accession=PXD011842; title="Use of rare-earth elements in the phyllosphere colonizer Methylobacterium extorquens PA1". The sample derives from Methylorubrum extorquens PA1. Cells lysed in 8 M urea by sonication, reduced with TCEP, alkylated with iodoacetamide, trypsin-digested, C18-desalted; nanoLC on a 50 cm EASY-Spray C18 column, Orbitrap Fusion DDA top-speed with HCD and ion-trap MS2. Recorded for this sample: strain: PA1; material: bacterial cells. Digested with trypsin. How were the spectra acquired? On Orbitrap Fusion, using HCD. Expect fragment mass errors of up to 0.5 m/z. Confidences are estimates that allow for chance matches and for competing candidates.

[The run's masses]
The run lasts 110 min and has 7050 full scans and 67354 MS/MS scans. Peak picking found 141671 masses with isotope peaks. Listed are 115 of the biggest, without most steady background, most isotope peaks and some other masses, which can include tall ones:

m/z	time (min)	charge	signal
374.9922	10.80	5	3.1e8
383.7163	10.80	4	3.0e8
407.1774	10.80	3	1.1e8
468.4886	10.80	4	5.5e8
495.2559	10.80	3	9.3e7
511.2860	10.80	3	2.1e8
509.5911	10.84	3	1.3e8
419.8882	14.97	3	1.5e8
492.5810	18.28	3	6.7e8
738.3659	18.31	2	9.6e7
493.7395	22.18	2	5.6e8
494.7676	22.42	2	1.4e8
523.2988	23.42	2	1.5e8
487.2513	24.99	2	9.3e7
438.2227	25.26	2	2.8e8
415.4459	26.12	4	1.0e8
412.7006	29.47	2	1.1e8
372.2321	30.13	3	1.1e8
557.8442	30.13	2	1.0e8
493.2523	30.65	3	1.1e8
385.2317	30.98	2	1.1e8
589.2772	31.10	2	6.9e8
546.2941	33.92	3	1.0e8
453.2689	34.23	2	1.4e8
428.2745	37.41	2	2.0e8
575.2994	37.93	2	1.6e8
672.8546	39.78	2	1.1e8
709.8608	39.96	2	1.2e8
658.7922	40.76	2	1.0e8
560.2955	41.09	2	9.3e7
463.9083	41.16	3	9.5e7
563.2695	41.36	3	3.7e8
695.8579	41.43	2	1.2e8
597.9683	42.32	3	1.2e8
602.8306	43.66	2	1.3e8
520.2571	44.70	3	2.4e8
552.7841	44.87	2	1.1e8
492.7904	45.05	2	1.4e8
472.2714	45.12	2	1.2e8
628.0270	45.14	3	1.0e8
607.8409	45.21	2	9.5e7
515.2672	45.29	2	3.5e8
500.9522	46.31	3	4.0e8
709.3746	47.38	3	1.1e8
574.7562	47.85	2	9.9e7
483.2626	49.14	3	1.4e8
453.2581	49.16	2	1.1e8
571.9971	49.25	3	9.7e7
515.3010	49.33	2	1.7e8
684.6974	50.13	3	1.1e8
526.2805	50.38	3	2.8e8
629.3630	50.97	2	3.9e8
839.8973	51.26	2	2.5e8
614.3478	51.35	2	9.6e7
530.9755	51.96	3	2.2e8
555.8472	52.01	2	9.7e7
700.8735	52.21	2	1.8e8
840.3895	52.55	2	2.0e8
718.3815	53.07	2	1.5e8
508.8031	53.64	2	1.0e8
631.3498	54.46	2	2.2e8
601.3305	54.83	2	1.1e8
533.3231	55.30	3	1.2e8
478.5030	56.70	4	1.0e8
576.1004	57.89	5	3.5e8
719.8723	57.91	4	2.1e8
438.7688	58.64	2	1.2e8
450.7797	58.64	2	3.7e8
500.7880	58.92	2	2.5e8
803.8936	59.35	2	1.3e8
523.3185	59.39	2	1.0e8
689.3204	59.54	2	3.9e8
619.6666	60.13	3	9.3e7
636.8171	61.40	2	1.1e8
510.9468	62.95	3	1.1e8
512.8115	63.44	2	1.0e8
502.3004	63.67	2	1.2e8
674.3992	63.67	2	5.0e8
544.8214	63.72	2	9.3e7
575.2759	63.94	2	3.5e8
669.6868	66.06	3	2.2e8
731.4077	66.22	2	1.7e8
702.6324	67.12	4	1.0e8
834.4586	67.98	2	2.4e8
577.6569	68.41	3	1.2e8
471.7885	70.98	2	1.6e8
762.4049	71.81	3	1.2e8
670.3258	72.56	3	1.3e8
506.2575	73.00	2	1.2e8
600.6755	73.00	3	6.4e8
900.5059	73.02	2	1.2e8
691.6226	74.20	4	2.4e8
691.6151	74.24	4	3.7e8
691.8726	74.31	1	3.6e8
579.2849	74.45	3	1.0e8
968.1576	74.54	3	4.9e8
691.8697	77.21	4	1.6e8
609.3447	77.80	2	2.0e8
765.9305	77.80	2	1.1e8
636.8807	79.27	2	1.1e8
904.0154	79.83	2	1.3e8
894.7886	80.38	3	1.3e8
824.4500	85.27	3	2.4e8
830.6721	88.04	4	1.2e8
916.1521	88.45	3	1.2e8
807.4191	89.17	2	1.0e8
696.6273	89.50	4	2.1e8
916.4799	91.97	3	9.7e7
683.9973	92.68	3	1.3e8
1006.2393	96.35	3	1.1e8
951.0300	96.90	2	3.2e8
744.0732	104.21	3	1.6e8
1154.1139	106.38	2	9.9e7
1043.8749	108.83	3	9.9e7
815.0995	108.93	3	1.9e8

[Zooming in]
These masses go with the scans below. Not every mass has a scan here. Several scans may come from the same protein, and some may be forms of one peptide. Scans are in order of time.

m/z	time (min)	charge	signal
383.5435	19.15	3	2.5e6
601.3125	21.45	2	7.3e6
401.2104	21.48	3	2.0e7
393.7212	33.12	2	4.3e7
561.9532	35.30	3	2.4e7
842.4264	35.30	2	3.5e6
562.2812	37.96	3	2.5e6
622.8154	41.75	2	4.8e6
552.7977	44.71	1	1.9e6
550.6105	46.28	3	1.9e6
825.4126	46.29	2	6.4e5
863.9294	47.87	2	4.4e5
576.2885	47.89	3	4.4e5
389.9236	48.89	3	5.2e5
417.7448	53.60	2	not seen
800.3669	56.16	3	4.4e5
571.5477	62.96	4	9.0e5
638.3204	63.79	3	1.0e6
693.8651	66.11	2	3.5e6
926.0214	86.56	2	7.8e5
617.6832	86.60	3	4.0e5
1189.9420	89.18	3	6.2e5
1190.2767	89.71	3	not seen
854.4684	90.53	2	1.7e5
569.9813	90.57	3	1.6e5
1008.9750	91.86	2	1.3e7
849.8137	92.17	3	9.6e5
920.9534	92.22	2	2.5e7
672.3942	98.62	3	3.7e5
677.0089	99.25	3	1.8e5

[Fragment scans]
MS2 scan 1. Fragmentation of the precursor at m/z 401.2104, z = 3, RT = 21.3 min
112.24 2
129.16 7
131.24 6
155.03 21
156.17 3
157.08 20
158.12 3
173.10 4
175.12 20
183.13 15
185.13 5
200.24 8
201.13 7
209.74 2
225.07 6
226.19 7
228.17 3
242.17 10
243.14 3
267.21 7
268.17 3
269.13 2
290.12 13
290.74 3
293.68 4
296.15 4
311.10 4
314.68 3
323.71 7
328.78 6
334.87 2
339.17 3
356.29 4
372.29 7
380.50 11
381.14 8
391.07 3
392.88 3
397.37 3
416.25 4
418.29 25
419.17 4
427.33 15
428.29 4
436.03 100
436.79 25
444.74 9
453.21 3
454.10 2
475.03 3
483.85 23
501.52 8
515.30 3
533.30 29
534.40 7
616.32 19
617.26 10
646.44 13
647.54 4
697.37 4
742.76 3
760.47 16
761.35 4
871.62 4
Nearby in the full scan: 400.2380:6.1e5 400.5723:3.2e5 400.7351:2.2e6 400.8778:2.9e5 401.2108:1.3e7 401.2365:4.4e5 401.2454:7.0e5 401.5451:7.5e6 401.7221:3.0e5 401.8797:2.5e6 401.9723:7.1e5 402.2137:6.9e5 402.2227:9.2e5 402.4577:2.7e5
Fragment matches: 157.08 -> y1-H2O, 173.10 -> a2, 175.12 -> y1, 183.13 -> b2-H2O, 290.12 -> y2, 296.15 -> b3-H2O, 323.71 -> y5++, 380.50 -> y6++, 418.29 -> y3, 419.17 -> y3 13C, 436.03 -> y7-H2O++, 444.74 -> y7++, 501.52 -> y8++, 515.30 -> y4-H2O, 533.30 -> y4, 534.40 -> y4 13C, 646.44 -> y5, 647.54 -> y5 13C, 760.47 -> y6, 761.35 -> y6 13C
Candidate sequences:
#1 EALQNLDKDR, 99%
Source protein: Glutamine synthetase (glnA, A0A1S1P5A7, Methylorubrum extorquens)

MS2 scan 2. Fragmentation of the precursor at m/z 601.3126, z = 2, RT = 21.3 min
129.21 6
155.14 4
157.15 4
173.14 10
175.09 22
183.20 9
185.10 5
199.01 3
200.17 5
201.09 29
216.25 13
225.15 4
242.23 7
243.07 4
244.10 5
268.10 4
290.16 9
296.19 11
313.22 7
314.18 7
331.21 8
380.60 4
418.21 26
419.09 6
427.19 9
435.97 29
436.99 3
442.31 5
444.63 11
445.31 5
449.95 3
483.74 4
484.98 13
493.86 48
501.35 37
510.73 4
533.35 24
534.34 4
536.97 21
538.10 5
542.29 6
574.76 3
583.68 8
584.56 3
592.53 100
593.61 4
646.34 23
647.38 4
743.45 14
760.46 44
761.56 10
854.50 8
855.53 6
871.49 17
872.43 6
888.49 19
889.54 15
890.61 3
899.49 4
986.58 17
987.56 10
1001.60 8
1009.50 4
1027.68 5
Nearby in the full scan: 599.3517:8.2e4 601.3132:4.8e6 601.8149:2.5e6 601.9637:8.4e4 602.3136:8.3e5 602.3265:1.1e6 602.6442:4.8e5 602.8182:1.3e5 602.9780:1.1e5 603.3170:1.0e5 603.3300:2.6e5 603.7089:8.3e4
The same neutral mass as scan 1, at another charge and at about the same time. Recurring here: scan 1's y1, y2, y3, y4, y5, y6 and y8++.
Fragment matches: 157.15 -> y1-H2O, 173.14 -> a2, 175.09 -> y1, 183.20 -> b2-H2O, 201.09 -> b2, 290.16 -> y2, 296.19 -> b3-H2O, 314.18 -> b3, 418.21 -> y3, 419.09 -> y3 13C, 435.97 -> y7-H2O++, 442.31 -> b4, 501.35 -> y8++, 533.35 -> y4, 534.34 -> y4 13C, 536.97 -> y9++, 592.53 -> parent-H2O++, 646.34 -> y5, 647.38 -> y5 13C, 743.45 -> y6-NH3, 760.46 -> y6, 761.56 -> y6 13C, 871.49 -> y7-NH3, 872.43 -> y7-NH3 13C, 888.49 -> y7, 1001.60 -> y8, 1009.50 -> b9-H2O
Candidate sequences:
#1 EALQNLDKDR, 99%
Source protein: Glutamine synthetase (glnA, A0A1S1P5A7, Methylorubrum extorquens)

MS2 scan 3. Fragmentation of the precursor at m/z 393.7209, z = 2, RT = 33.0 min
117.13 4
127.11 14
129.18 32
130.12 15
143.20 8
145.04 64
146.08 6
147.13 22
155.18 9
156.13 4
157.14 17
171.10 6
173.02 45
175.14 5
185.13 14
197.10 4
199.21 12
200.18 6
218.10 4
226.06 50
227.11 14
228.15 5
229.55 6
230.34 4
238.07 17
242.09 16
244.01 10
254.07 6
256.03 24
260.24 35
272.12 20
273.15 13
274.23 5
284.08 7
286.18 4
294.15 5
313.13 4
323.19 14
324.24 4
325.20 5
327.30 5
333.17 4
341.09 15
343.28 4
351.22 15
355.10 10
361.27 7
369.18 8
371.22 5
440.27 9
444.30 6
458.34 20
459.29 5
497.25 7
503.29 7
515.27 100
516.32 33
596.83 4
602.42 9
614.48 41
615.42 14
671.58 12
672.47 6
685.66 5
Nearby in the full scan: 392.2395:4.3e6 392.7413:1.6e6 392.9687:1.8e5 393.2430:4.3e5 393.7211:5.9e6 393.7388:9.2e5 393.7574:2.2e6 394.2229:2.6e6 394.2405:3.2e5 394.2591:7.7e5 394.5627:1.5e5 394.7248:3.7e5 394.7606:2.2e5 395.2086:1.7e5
Fragment matches: no assignments
Candidate sequences: unknown

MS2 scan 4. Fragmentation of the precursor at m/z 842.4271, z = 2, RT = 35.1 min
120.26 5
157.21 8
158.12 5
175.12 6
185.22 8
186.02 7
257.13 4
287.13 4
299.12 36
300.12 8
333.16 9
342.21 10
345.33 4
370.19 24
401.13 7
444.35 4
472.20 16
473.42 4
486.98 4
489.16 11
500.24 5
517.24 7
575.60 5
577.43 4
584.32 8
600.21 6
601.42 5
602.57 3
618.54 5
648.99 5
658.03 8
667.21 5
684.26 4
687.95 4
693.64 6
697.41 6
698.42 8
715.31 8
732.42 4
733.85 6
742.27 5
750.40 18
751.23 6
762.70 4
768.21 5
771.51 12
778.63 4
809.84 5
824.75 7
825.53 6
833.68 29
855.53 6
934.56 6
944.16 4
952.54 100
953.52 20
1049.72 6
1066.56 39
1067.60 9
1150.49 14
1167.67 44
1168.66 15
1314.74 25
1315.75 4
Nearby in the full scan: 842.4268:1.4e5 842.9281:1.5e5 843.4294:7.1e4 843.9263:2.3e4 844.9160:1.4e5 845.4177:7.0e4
Fragment matches: 120.26 -> imm F, 157.21 -> a2 or y1-H2O, 175.12 -> y1, 185.22 -> b2, 299.12 -> b3, 342.21 -> a4, 370.19 -> b4, 489.16 -> a5, 500.24 -> b5-NH3, 517.24 -> b5, 584.32 -> y10++, 600.21 -> b6-H2O, 618.54 -> b6, 658.03 -> y11++, 667.21 -> y5, 715.31 -> b7-NH3, 732.42 -> b7, 750.40 -> y6-H2O or y13++, 833.68 -> parent-H2O++, 855.53 -> y7, 934.56 -> y8-H2O, 952.54 -> y8, 953.52 -> y8 13C, 1066.56 -> y9, 1067.60 -> y9 13C, 1150.49 -> y10-NH3, 1167.67 -> y10, 1168.66 -> y10 13C, 1314.74 -> y11, 1315.75 -> y11 13C
Candidate sequences:
#1 ALNAFTNPSTNSYKR, 99%
Source protein: Glutamine synthetase (glnA, A0A1S1P5A7, Methylorubrum extorquens)

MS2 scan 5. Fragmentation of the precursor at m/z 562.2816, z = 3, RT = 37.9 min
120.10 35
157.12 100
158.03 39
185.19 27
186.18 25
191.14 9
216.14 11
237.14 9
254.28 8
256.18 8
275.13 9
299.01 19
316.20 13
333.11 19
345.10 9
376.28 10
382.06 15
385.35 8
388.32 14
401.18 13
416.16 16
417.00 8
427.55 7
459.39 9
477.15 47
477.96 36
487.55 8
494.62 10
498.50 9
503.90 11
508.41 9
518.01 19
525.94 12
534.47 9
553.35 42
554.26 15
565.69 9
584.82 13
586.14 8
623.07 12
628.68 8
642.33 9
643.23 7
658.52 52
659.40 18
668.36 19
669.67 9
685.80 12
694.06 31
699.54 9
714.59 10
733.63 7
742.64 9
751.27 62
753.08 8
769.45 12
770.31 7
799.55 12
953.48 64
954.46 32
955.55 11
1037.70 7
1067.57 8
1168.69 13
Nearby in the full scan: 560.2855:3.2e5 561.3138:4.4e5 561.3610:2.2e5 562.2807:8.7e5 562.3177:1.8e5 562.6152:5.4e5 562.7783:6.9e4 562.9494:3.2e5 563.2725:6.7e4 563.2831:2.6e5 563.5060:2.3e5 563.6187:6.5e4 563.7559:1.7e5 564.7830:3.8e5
Compared with scan 4, this peptide measures about 0.98 Da heavier. Recurring here: that scan's b2, y10++ and y11++.
Fragment matches: 120.10 -> imm F, 157.12 -> a2 or y1-H2O, 185.19 -> b2, 385.35 -> y6++, 477.15 -> y8++, 534.47 -> y9++, 553.35 -> y4, 554.26 -> y4 13C, 584.82 -> y10++, 658.52 -> y11++, 668.36 -> y5, 694.06 -> y12++, 751.27 -> y13++, 769.45 -> y6, 770.31 -> y6 13C, 953.48 -> y8, 954.46 -> y8 13C, 1067.57 -> y9, 1168.69 -> y10
Candidate sequences:
#1 ALNAFTNPSTN(+0.98)SYKR, 95%
Source protein: Glutamine synthetase (glnA, A0A1S1P5A7, Methylorubrum extorquens)

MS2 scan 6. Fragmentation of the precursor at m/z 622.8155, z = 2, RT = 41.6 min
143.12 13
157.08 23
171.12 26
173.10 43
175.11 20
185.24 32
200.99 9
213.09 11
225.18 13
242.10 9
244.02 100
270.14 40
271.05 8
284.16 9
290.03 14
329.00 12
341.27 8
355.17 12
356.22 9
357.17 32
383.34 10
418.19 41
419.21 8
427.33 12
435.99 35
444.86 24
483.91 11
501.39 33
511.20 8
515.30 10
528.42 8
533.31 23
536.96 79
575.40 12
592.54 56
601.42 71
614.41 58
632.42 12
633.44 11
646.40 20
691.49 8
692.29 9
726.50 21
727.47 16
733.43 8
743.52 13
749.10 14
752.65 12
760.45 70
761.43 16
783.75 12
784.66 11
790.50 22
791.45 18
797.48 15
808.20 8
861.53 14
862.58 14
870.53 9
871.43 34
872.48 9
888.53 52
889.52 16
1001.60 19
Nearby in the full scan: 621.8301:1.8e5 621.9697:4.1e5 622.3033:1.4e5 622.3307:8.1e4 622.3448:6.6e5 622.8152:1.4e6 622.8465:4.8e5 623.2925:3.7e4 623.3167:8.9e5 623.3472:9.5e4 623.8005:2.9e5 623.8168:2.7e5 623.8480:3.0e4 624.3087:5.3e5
Compared with scan 2, the neutral mass is about 43.01 Da heavier. Recurring here: scan 2's y3, y4, y5, y6, y7, y8, y8++ and y9++. Moved by the same mass: that scan's b2 to 244.02, b3 to 357.17.
Fragment matches: 157.08 -> y1-H2O, 173.10 -> b1, 175.11 -> y1, 244.02 -> b2, 357.17 -> b3, 418.19 -> y3, 419.21 -> y3 13C, 444.86 -> y7++, 501.39 -> y8++, 515.30 -> y4-H2O, 533.31 -> y4, 536.96 -> y9++, 646.40 -> y5, 760.45 -> y6, 761.43 -> y6 13C, 870.53 -> y7-H2O, 888.53 -> y7, 889.52 -> y7 13C, 1001.60 -> y8
Candidate sequences:
#1 (+43.01)-EALQNLDKDR, 90%
Source protein: Glutamine synthetase (glnA, A0A1S1P5A7, Methylorubrum extorquens)

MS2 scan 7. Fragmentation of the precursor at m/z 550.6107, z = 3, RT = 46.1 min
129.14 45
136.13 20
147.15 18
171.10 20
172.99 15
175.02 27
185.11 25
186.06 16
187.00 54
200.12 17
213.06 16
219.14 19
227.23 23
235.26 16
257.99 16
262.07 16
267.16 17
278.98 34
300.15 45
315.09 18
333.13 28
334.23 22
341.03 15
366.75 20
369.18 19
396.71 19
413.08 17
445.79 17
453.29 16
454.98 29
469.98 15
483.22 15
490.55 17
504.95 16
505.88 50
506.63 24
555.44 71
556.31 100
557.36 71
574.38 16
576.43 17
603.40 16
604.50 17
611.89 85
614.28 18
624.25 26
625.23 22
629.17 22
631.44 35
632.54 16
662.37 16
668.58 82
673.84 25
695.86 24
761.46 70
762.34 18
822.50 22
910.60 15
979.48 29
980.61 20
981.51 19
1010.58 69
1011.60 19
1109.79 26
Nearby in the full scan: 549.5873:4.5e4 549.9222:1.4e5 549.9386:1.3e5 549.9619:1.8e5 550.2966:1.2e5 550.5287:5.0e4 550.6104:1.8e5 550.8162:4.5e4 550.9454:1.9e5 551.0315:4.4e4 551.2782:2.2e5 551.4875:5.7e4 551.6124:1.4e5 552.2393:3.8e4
Fragment matches: 129.14 -> b2, 175.02 -> y1, 315.09 -> b4, 333.13 -> y3, 505.88 -> y9++, 555.44 -> y10++, 576.43 -> y5, 611.89 -> y11++, 668.58 -> y12++, 761.46 -> y14++, 822.50 -> y7, 1010.58 -> y9, 1011.60 -> y9 13C
Candidate sequences:
#1 GAGELLVTSMDKDGTR, 99%
Source protein: Imidazole glycerol phosphate synthase subunit HisF (hisF, A9W5U0, Methylorubrum extorquens)

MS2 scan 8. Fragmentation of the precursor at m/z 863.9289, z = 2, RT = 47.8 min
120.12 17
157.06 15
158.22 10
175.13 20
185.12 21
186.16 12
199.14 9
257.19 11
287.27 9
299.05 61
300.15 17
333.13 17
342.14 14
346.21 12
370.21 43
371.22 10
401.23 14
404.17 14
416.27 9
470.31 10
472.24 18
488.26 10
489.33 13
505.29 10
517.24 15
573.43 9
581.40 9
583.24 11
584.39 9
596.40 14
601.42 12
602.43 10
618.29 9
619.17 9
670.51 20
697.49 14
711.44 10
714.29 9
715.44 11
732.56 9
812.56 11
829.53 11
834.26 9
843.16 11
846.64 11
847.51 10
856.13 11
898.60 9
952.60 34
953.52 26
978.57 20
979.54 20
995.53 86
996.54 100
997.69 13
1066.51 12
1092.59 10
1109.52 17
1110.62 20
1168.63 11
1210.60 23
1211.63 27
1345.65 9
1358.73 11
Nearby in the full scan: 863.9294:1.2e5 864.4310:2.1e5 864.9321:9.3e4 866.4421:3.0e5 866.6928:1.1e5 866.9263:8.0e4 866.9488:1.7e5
Against scan 4, the neutral mass is about 43.00 Da heavier. Recurring here: scan 4's b2, b3, b4, b5, b6 and y1. Shifted by that mass: that scan's y8 to 995.53, y9 to 1109.52, y10 to 1210.60.
Fragment matches: 120.12 -> imm F, 157.06 -> y1-H2O or a2, 175.13 -> y1, 185.12 -> b2, 299.05 -> b3, 342.14 -> a4, 346.21 -> y2, 370.21 -> b4, 371.22 -> b4 13C, 489.33 -> a5 or y8-H2O++, 517.24 -> b5, 596.40 -> y4, 618.29 -> b6, 714.29 -> b7-H2O, 829.53 -> b8, 995.53 -> y8, 1109.52 -> y9, 1210.60 -> y10
Candidate sequences:
#1 ALNAFTNPSTNSYK(+43.01)R, 90%
Source protein: Glutamine synthetase (glnA, A0A1S1P5A7, Methylorubrum extorquens)

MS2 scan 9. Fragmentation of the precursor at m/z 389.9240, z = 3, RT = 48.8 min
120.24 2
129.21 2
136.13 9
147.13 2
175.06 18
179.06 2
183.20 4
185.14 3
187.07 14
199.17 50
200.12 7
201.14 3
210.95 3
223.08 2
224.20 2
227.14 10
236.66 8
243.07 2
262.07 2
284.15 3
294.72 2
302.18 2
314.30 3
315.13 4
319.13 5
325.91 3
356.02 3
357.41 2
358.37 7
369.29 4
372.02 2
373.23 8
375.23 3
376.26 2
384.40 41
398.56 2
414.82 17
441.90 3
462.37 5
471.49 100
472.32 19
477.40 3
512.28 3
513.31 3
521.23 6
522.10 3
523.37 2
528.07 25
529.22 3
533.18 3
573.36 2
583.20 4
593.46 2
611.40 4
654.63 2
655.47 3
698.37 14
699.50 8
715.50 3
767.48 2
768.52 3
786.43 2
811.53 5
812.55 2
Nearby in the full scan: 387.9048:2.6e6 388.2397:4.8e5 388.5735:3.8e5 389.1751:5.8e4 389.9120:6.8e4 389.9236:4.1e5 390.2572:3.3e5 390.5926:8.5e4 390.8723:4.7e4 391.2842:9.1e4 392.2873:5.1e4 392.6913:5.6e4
Fragment matches: 175.06 -> y1, 187.07 -> y3++, 199.17 -> a2, 227.14 -> b2, 373.23 -> y3, 414.82 -> y7++, 471.49 -> y8++, 528.07 -> y9++, 698.37 -> y6-NH3, 699.50 -> y6-NH3 13C, 715.50 -> y6
Candidate sequences:
#1 LILLSVRPTR, 99%
Source protein: Cell division ATP-binding protein FtsE (ftsE, A0A2N9AQ83, Methylorubrum extorquens)

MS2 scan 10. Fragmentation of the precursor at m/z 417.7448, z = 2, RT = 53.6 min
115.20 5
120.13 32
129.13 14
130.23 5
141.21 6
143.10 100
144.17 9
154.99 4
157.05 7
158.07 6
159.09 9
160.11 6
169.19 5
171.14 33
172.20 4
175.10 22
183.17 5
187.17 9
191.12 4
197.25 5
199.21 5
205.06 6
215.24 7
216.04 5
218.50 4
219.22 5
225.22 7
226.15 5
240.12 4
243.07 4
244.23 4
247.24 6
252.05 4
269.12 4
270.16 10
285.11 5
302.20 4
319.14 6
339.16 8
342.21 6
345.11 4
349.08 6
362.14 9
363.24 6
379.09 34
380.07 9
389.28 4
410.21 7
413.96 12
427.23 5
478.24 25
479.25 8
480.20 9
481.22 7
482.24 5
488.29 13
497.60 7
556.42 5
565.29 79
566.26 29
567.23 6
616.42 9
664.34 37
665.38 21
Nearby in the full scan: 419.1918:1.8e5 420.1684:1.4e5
Fragment matches: 120.13 -> imm F, 143.10 -> a2, 157.05 -> y1-H2O, 171.14 -> b2, 175.10 -> y1, 270.16 -> b3, 339.16 -> b4-H2O, 362.14 -> y3-NH3, 379.09 -> y3, 380.07 -> y3 13C, 478.24 -> y4, 479.25 -> y4 13C, 565.29 -> y5, 566.26 -> y5 13C, 664.34 -> y6, 665.38 -> y6 13C
Candidate sequences:
#1 GIVSVFGR, 99%
Source protein: Cell division ATP-binding protein FtsE (ftsE, A0A2N9AQ83, Methylorubrum extorquens)

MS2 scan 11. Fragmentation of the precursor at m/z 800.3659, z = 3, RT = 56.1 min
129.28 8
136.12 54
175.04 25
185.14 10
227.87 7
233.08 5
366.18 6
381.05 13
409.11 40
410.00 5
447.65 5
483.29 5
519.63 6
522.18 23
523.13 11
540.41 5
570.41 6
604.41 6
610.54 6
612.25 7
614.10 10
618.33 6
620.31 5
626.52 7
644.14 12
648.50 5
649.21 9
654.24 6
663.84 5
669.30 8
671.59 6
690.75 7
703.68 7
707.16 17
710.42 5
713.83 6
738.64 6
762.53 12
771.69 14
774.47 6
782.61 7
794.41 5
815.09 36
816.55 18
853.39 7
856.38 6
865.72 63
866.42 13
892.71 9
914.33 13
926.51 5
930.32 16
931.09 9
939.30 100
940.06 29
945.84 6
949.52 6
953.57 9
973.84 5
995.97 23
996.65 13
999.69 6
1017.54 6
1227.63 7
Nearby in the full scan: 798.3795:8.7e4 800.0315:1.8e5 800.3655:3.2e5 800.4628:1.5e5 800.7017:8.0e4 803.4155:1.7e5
Fragment matches: no assignments
Candidate sequences: unassigned

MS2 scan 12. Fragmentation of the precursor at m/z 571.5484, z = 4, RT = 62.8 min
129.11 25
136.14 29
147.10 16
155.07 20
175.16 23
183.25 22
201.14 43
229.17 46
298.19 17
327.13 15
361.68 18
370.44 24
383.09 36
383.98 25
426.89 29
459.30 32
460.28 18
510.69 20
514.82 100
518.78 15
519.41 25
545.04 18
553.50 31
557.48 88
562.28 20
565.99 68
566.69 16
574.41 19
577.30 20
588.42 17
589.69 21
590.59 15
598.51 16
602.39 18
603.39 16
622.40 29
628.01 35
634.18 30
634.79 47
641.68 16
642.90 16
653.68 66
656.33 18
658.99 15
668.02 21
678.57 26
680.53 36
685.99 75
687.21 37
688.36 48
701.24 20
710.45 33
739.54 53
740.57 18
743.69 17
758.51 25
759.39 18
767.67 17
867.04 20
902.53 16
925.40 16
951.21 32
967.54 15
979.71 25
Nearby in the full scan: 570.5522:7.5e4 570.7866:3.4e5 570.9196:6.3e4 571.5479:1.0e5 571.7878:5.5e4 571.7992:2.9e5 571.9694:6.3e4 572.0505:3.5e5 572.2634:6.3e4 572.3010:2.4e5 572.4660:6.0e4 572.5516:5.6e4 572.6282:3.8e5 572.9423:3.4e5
Fragment matches: 129.11 -> y1-H2O, 136.14 -> imm Y, 147.10 -> y1, 201.14 -> a2, 229.17 -> b2, 298.19 -> a3, 370.44 -> y6++, 383.09 -> b4, 426.89 -> y7++, 565.99 -> y9++, 577.30 -> b11++, 622.40 -> y10++, 634.79 -> y16+++, 653.68 -> y17+++, 658.99 -> b12++, 685.99 -> y18+++, 739.54 -> y6, 740.57 -> y6 13C, 867.04 -> y14++, 902.53 -> y15++, 925.40 -> b9, 951.21 -> y16++, 967.54 -> y8, 979.71 -> y17++
Candidate sequences:
#1 IDPGPAMDKDLYDLPPRELK, 99%
Source protein: Glutamine synthetase (glnA, A0A1S1P5A7, Methylorubrum extorquens)

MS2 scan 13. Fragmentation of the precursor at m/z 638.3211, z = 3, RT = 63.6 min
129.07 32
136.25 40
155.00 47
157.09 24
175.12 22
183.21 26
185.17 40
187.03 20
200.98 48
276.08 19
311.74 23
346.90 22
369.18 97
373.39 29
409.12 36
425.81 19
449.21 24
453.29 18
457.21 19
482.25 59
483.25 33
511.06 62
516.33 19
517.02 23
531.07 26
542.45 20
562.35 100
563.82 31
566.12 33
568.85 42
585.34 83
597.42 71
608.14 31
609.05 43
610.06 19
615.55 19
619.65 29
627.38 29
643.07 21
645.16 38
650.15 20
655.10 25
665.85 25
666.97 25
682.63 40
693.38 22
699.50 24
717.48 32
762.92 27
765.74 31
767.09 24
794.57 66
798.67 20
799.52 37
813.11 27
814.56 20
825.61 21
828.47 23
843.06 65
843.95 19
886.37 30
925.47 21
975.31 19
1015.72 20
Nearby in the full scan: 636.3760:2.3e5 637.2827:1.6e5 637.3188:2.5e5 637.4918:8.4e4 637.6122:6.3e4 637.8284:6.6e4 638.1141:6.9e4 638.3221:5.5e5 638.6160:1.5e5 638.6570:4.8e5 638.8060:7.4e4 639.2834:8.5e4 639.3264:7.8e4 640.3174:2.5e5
Compared with scan 12, this peptide measures about 370.22 Da lighter. Recurring here: that scan's b9. Shifted by that mass, divided by the ion's charge: that scan's y6 to 369.18 (y3 here), y6++ to 185.17 (y3++ here), y8 to 597.42 (y5 here), y15++ to 717.48 (y12++ here), y16++ to 765.74 (y13++ here).
Fragment matches: 136.25 -> imm Y, 157.09 -> y1-H2O, 175.12 -> y1, 185.17 -> y3++, 200.98 -> a2, 369.18 -> y3, 482.25 -> y4, 511.06 -> y13+++, 562.35 -> y15+++, 597.42 -> y5, 717.48 -> y12++, 765.74 -> y13++, 794.57 -> y14++, 843.06 -> y15++, 925.47 -> b9
Candidate sequences:
#1 IDPGPAMDKDLYDLPPR, 99%
Source protein: Glutamine synthetase (glnA, A0A1S1P5A7, Methylorubrum extorquens)

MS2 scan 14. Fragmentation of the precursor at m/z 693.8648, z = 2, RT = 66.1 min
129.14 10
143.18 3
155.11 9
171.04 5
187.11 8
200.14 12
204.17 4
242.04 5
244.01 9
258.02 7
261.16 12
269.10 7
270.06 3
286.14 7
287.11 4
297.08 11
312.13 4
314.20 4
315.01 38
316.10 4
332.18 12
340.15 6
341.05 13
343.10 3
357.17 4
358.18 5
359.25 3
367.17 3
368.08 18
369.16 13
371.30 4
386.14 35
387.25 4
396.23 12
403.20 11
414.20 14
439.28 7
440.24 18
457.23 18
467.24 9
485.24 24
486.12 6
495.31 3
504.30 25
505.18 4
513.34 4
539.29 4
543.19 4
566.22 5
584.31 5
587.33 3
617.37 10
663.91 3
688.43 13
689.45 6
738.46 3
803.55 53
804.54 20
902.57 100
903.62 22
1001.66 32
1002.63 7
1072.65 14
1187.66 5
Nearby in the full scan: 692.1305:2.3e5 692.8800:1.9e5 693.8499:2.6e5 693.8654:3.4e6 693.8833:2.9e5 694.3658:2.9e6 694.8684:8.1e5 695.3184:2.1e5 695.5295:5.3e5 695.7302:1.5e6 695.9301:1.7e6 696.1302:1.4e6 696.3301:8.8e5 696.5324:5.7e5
Fragment matches: 129.14 -> b2 or y1-H2O, 187.11 -> y2-NH3, 200.14 -> b3, 204.17 -> y2, 261.16 -> y3, 297.08 -> b4-H2O, 314.20 -> y4-H2O, 315.01 -> b4, 332.18 -> y4, 358.18 -> a5, 368.08 -> b5-H2O, 386.14 -> b5, 387.25 -> b5 13C, 403.20 -> y5, 457.23 -> a6, 467.24 -> b6-H2O, 485.24 -> b6, 486.12 -> b6 13C, 504.30 -> y6, 505.18 -> y6 13C, 566.22 -> b7-H2O, 584.31 -> b7, 617.37 -> y7, 688.43 -> y8, 689.45 -> y8 13C, 803.55 -> y9, 804.54 -> y9 13C, 902.57 -> y10, 903.62 -> y10 13C, 1001.66 -> y11, 1002.63 -> y11 13C, 1072.65 -> y12, 1187.66 -> y13
Candidate sequences:
#1 AGADAVVDAITAAGGK, 99%
Source protein: SDR family oxidoreductase (KEC54_01210, A0AAX3WIH2, Methylorubrum extorquens)

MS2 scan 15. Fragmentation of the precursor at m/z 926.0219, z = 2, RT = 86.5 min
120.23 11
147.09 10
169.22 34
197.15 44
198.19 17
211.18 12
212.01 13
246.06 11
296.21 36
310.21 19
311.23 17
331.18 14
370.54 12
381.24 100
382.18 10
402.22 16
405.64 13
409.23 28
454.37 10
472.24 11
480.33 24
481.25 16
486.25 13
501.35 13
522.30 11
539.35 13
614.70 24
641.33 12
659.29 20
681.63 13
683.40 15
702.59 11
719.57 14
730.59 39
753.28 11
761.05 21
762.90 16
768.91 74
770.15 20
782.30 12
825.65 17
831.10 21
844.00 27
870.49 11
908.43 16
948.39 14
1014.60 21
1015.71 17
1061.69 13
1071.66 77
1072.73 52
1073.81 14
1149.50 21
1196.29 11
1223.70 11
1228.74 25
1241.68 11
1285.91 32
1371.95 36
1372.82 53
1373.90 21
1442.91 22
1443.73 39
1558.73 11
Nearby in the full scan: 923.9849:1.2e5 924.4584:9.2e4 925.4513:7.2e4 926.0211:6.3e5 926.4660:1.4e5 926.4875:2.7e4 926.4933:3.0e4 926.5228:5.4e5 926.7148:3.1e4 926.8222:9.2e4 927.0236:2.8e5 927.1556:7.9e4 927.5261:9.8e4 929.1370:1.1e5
Fragment matches: 169.22 -> a2, 197.15 -> b2, 296.21 -> b3, 331.18 -> y3, 381.24 -> a4, 402.22 -> y4, 409.23 -> b4, 480.33 -> b5, 501.35 -> y5, 539.35 -> a6, 614.70 -> y13++ or y6, 681.63 -> b8, 1014.60 -> y10, 1071.66 -> y11, 1072.73 -> y11 13C, 1371.95 -> y15, 1442.91 -> y16
Candidate sequences:
#1 VPVIASGGVGGLDDLVAGVR, 99%
Source protein: Imidazole glycerol phosphate synthase subunit HisF (hisF, A9W5U0, Methylorubrum extorquens)

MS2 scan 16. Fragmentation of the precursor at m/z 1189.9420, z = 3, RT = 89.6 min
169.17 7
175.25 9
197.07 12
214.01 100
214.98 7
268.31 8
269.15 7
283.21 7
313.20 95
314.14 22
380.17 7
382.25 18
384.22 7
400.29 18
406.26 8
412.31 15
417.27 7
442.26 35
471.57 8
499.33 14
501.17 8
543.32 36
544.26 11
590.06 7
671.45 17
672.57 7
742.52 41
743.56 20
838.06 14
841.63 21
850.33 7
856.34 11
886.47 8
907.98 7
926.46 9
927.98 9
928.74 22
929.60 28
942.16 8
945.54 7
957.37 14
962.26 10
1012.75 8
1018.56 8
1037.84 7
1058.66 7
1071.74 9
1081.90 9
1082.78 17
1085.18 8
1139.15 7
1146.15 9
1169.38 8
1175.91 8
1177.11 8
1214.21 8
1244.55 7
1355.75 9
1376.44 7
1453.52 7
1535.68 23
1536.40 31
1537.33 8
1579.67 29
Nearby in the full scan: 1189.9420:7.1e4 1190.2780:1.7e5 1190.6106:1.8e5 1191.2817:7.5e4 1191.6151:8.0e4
Fragment matches: 175.25 -> y1, 197.07 -> b2-NH3, 214.01 -> b2, 313.20 -> b3, 384.22 -> a4, 412.31 -> b4, 442.26 -> y4, 499.33 -> b5, 543.32 -> y5, 544.26 -> y5 13C, 671.45 -> y6, 672.57 -> y6 13C, 742.52 -> y7, 743.56 -> y7 13C, 841.63 -> y8, 856.34 -> b17++, 1082.78 -> y11, 1244.55 -> b12, 1535.68 -> y31++
Candidate sequences:
#1 VNVVSPGYVVTEGTHTAGIAGSEMEAGLVAQTPLGR, 90%
Source protein: SDR family oxidoreductase (KEC54_01210, A0AAX3WIH2, Methylorubrum extorquens)

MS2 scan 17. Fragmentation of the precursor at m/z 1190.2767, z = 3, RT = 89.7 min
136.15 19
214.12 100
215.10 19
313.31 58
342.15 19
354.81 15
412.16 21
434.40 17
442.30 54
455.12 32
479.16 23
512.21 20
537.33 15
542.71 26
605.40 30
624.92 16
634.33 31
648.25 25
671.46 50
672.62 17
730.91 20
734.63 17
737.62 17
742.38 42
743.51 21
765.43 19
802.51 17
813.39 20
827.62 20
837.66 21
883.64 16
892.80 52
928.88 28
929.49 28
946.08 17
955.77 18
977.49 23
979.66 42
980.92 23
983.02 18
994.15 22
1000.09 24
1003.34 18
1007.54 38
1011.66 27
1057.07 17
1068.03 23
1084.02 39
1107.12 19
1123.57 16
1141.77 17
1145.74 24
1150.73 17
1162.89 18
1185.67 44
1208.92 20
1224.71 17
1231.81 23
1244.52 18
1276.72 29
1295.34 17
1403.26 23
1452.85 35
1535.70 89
Fragment matches: 136.15 -> imm Y, 214.12 -> b2, 313.31 -> b3, 412.16 -> b4, 442.30 -> y4, 671.46 -> y6, 672.62 -> y6 13C, 742.38 -> y7, 743.51 -> y7 13C, 928.88 -> y19++, 955.77 -> y20-H2O++, 977.49 -> b20++, 1011.66 -> y10, 1084.02 -> y22++, 1162.89 -> y24++, 1535.70 -> y31++
Candidate sequences:
#1 VNVVSPGYVVTEGTHTAGIAGSEMEAGLVAQTPLGR picked at isotope +1, 80%
#2 anything else, 20%
Source protein: SDR family oxidoreductase (KEC54_01210, A0AAX3WIH2, Methylorubrum extorquens), if the peptide is right

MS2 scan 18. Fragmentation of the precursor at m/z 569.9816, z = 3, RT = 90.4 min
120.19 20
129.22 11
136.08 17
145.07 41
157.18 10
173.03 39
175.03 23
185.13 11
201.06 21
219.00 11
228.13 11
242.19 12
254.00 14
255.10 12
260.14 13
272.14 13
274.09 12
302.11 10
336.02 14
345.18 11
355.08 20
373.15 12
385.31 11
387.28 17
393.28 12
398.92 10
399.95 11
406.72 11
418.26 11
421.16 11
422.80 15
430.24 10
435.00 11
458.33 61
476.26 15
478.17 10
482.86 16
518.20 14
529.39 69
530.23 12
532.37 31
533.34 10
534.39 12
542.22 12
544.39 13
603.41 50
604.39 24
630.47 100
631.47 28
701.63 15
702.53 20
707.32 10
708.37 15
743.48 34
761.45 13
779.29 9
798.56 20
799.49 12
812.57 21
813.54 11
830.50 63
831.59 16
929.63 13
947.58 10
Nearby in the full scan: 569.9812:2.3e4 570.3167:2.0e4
Fragment matches: 136.08 -> imm Y, 145.07 -> a2, 173.03 -> b2, 175.03 -> y1, 260.14 -> b3, 274.09 -> y2, 345.18 -> a4, 373.15 -> b4, 387.28 -> y3, 430.24 -> b5, 458.33 -> y4, 529.39 -> y5, 530.23 -> y5 13C, 630.47 -> y6, 631.47 -> y6 13C, 708.37 -> b7, 743.48 -> y7, 779.29 -> b8, 830.50 -> y8, 831.59 -> y8 13C, 929.63 -> y9
Candidate sequences:
#1 TASLGYDAVSLTAALVR, 99%
Source protein: Putative extracellular ligand-binding receptor (TK0001_6051, A0A2N9AZ63, Methylorubrum extorquens)

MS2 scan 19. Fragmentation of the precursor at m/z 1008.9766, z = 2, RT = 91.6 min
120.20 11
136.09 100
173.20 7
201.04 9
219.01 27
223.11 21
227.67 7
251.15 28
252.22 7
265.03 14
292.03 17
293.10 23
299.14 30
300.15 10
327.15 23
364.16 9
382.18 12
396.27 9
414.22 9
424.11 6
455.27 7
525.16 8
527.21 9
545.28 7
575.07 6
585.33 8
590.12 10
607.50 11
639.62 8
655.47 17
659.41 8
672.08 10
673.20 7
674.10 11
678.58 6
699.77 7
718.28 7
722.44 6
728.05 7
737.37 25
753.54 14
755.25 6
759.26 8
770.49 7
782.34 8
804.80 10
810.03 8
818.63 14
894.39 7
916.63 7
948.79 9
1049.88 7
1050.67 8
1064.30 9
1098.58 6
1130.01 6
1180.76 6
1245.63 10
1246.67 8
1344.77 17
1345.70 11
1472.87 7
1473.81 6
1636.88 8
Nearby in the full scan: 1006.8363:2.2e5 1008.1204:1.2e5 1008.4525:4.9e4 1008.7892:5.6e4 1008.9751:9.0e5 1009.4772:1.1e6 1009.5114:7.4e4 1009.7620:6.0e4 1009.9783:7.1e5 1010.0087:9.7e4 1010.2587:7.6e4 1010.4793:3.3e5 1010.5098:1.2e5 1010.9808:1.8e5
Fragment matches: 120.20 -> imm F, 201.04 -> y2-H2O, 219.01 -> y2, 265.03 -> a2, 293.10 -> b2, 364.16 -> y3-H2O, 382.18 -> y3, 396.27 -> a3, 424.11 -> b3, 525.16 -> b4, 527.21 -> y4-H2O, 545.28 -> y4, 755.25 -> y6-NH3, 759.26 -> b6, 818.63 -> b13++, 1098.58 -> b9, 1245.63 -> b10, 1246.67 -> b10 13C, 1344.77 -> b11, 1345.70 -> b11 13C, 1472.87 -> b12, 1473.81 -> b12 13C
Candidate sequences:
#1 YEMTPHPIEFVQYYSL, 99%
Source protein: Glutamine synthetase (glnA, A0A1S1P5A7, Methylorubrum extorquens)

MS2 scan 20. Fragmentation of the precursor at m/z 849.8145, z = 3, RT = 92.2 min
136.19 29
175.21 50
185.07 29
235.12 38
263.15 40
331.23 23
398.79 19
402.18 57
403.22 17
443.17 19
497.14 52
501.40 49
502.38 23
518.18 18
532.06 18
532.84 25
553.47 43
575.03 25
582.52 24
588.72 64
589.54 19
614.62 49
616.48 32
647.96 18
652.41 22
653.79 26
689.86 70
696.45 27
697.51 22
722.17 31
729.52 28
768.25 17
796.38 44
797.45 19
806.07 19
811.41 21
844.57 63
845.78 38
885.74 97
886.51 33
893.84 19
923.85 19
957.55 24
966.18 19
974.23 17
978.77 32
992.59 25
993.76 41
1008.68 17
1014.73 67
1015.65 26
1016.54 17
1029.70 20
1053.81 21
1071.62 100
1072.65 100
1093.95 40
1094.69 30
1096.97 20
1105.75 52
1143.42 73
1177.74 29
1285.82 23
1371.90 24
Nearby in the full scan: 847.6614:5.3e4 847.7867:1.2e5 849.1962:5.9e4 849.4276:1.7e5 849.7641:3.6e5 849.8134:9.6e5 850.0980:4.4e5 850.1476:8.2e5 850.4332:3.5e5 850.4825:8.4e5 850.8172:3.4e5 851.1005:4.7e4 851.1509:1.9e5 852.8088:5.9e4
Compared with scan 15, the neutral mass is about 696.39 Da heavier. Shared peaks include scan 15's y3, y4, y5, y10, y11 and y15. Shifted by that mass: that scan's b3 to 992.59 (b10 here), b4 to 1105.75 (b11 here).
Fragment matches: 175.21 -> y1, 185.07 -> b2, 331.23 -> y3, 398.79 -> b8++, 402.18 -> y4, 403.22 -> y4 13C, 497.14 -> b10++, 501.40 -> y5, 553.47 -> b11++, 614.62 -> y13++, 689.86 -> b15++, 722.17 -> y16++, 729.52 -> y7, 844.57 -> y8, 957.55 -> y9, 992.59 -> b10, 1014.73 -> y10, 1015.65 -> y10 13C, 1053.81 -> y22++, 1071.62 -> y11, 1105.75 -> b11, 1371.90 -> y15
Candidate sequences:
#1 AIADAVRVPVIASGGVGGLDDLVAGVR, 99%
Source protein: Imidazole glycerol phosphate synthase subunit HisF (hisF, A9W5U0, Methylorubrum extorquens)

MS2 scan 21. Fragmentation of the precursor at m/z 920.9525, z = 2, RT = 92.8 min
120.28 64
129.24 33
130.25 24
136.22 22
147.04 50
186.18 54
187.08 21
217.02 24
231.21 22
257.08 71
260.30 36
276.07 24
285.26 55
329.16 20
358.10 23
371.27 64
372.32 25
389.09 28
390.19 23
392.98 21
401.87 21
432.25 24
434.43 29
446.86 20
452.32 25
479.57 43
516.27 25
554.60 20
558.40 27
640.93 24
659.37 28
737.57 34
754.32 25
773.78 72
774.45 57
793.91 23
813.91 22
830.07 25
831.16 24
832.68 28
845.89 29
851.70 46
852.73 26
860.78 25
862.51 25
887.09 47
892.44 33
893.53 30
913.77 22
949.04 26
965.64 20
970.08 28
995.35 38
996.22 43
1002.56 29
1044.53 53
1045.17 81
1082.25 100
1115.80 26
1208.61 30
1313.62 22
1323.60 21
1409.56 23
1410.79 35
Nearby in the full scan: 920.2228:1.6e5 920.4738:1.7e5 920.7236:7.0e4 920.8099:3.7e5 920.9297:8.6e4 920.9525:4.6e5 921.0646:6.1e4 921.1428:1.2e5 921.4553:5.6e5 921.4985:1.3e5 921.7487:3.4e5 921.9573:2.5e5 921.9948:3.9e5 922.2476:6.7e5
Fragment matches: 120.28 -> imm F, 129.24 -> b2 or y1-H2O, 147.04 -> y1, 186.18 -> b3, 260.30 -> y2, 285.26 -> b4, 371.27 -> y3-H2O, 432.25 -> b5, 851.70 -> y7, 852.73 -> y7 13C
Candidate sequences:
#1 AGGVFSDDQIDSFIELK, 99%
Source protein: Glutamine synthetase (glnA, A0A1S1P5A7, Methylorubrum extorquens)

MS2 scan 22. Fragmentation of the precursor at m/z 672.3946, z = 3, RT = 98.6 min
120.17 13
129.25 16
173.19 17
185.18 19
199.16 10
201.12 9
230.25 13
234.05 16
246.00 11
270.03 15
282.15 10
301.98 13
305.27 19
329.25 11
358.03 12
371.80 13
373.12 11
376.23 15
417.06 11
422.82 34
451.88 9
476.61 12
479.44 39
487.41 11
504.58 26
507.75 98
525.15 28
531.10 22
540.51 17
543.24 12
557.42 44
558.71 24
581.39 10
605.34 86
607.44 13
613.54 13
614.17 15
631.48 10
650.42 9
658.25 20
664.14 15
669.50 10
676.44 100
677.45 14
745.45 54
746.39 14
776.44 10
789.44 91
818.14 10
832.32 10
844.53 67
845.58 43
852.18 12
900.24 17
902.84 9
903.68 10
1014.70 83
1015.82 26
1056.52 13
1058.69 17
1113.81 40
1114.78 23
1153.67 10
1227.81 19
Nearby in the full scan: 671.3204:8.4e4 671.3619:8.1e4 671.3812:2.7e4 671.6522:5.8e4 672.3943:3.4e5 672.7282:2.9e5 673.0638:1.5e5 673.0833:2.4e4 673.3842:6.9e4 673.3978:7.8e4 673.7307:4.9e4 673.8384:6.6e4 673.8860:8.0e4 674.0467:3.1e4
Fragment matches: 120.17 -> imm F, 129.25 -> a1 or y1-H2O, 305.27 -> y3, 376.23 -> y4, 422.82 -> b7++, 451.88 -> y9++, 479.44 -> b8++, 507.75 -> b9++, 557.42 -> b10++, 605.34 -> y6, 614.17 -> b11++, 631.48 -> b5, 676.44 -> y7, 677.45 -> y7 13C, 745.45 -> b6, 746.39 -> b6 13C, 789.44 -> y8, 844.53 -> b7, 845.58 -> b7 13C, 1014.70 -> b9, 1015.82 -> b9 13C, 1058.69 -> y11, 1113.81 -> b10, 1114.78 -> b10 13C
Candidate sequences:
#1 RIFDVNVLGVLLATQAASK, 99%
Source protein: SDR family oxidoreductase (KEC54_01210, A0AAX3WIH2, Methylorubrum extorquens)

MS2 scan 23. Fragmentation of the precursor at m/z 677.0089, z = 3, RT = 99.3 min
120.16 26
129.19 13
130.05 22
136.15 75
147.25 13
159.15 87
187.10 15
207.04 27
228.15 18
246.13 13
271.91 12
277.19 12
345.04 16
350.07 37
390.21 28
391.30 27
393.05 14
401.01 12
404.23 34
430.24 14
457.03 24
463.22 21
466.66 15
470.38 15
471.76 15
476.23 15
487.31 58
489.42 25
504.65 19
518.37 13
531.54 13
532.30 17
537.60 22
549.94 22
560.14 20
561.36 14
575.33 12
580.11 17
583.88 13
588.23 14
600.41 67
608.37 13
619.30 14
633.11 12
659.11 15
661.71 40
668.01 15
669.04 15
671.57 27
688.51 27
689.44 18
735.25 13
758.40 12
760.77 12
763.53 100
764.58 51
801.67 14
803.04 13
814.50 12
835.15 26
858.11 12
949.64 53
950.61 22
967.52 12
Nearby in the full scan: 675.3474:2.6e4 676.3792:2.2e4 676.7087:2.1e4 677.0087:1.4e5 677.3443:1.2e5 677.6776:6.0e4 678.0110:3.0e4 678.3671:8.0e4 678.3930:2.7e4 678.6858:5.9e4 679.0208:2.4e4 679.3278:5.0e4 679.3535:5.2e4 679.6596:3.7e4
Fragment matches: 129.19 -> y1-H2O, 130.05 -> y1-NH3, 136.15 -> imm Y, 147.25 -> y1, 159.15 -> imm W, 207.04 -> a2, 350.07 -> b3, 404.23 -> b7++, 430.24 -> y4, 463.22 -> b4, 487.31 -> y5, 600.41 -> y6, 763.53 -> y7, 764.58 -> y7 13C, 949.64 -> y8, 950.61 -> y8 13C, 967.52 -> b8
Candidate sequences:
#1 YADLSQEC(+57.02)LWYIGGIIK, 99%
Source protein: Glutamine synthetase (glnA, A0A1S1P5A7, Methylorubrum extorquens)

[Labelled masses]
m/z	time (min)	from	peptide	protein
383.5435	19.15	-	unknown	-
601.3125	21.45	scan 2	EALQNLDKDR	glnA
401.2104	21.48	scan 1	EALQNLDKDR	glnA
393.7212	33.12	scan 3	unknown	-
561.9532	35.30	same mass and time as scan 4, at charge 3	ALNAFTNPSTNSYKR	glnA
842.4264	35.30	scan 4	ALNAFTNPSTNSYKR	glnA
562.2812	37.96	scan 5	ALNAFTNPSTN(+0.98)SYKR	glnA
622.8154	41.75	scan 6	(+43.01)-EALQNLDKDR	glnA
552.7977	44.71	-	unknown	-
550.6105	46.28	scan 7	GAGELLVTSMDKDGTR	hisF
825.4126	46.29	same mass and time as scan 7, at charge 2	GAGELLVTSMDKDGTR	hisF
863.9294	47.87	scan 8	ALNAFTNPSTNSYK(+43.01)R	glnA
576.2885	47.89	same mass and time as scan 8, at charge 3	ALNAFTNPSTNSYK(+43.01)R	glnA
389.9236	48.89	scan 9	LILLSVRPTR	ftsE
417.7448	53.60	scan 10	GIVSVFGR	ftsE
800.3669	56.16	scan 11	unknown	-
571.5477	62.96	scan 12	IDPGPAMDKDLYDLPPRELK	glnA
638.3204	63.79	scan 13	IDPGPAMDKDLYDLPPR	glnA
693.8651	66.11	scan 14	AGADAVVDAITAAGGK	SDR family oxidoreductase (A0AAX3WIH2)
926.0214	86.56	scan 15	VPVIASGGVGGLDDLVAGVR	hisF
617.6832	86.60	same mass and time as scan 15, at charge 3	VPVIASGGVGGLDDLVAGVR	hisF
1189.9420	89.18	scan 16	VNVVSPGYVVTEGTHTAGIAGSEMEAGLVAQTPLGR	SDR family oxidoreductase (A0AAX3WIH2)
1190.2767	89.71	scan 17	VNVVSPGYVVTEGTHTAGIAGSEMEAGLVAQTPLGR picked at isotope +1 (uncertain)	SDR family oxidoreductase (A0AAX3WIH2), if the peptide is right
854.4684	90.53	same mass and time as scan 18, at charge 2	TASLGYDAVSLTAALVR	Putative extracellular ligand-binding receptor (A0A2N9AZ63)
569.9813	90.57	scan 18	TASLGYDAVSLTAALVR	Putative extracellular ligand-binding receptor (A0A2N9AZ63)
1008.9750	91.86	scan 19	YEMTPHPIEFVQYYSL	glnA
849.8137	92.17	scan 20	AIADAVRVPVIASGGVGGLDDLVAGVR	hisF
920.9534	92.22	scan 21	AGGVFSDDQIDSFIELK	glnA
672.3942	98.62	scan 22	RIFDVNVLGVLLATQAASK	SDR family oxidoreductase (A0AAX3WIH2)
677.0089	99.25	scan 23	YADLSQEC(+57.02)LWYIGGIIK	glnA

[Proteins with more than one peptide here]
- Scans 1, 2, 4, 5, 6, 8, 12, 13, 19, 21 and 23: 7 peptides of Glutamine synthetase (glnA, A0A1S1P5A7, Methylorubrum extorquens). These scans cover residues 288-304, 308-322, 387-406, 417-426, 431-447 and 454-469 of its 469 residues.
- Scans 7, 15 and 20: 3 peptides of Imidazole glycerol phosphate synthase subunit HisF (hisF, A9W5U0, Methylorubrum extorquens). These scans cover residues 169-184 and 194-220 of its 258 residues.
- Scans 9 and 10: 2 peptides of Cell division ATP-binding protein FtsE (ftsE, A0A2N9AQ83, Methylorubrum extorquens). These scans cover residues 64-81 of its 237 residues.
- Scans 14, 16 and 22: 3 peptides of SDR family oxidoreductase (KEC54_01210, A0AAX3WIH2, Methylorubrum extorquens). These scans cover residues 42-57, 110-128 and 179-214 of its 248 residues. Scan 17 may belong here too.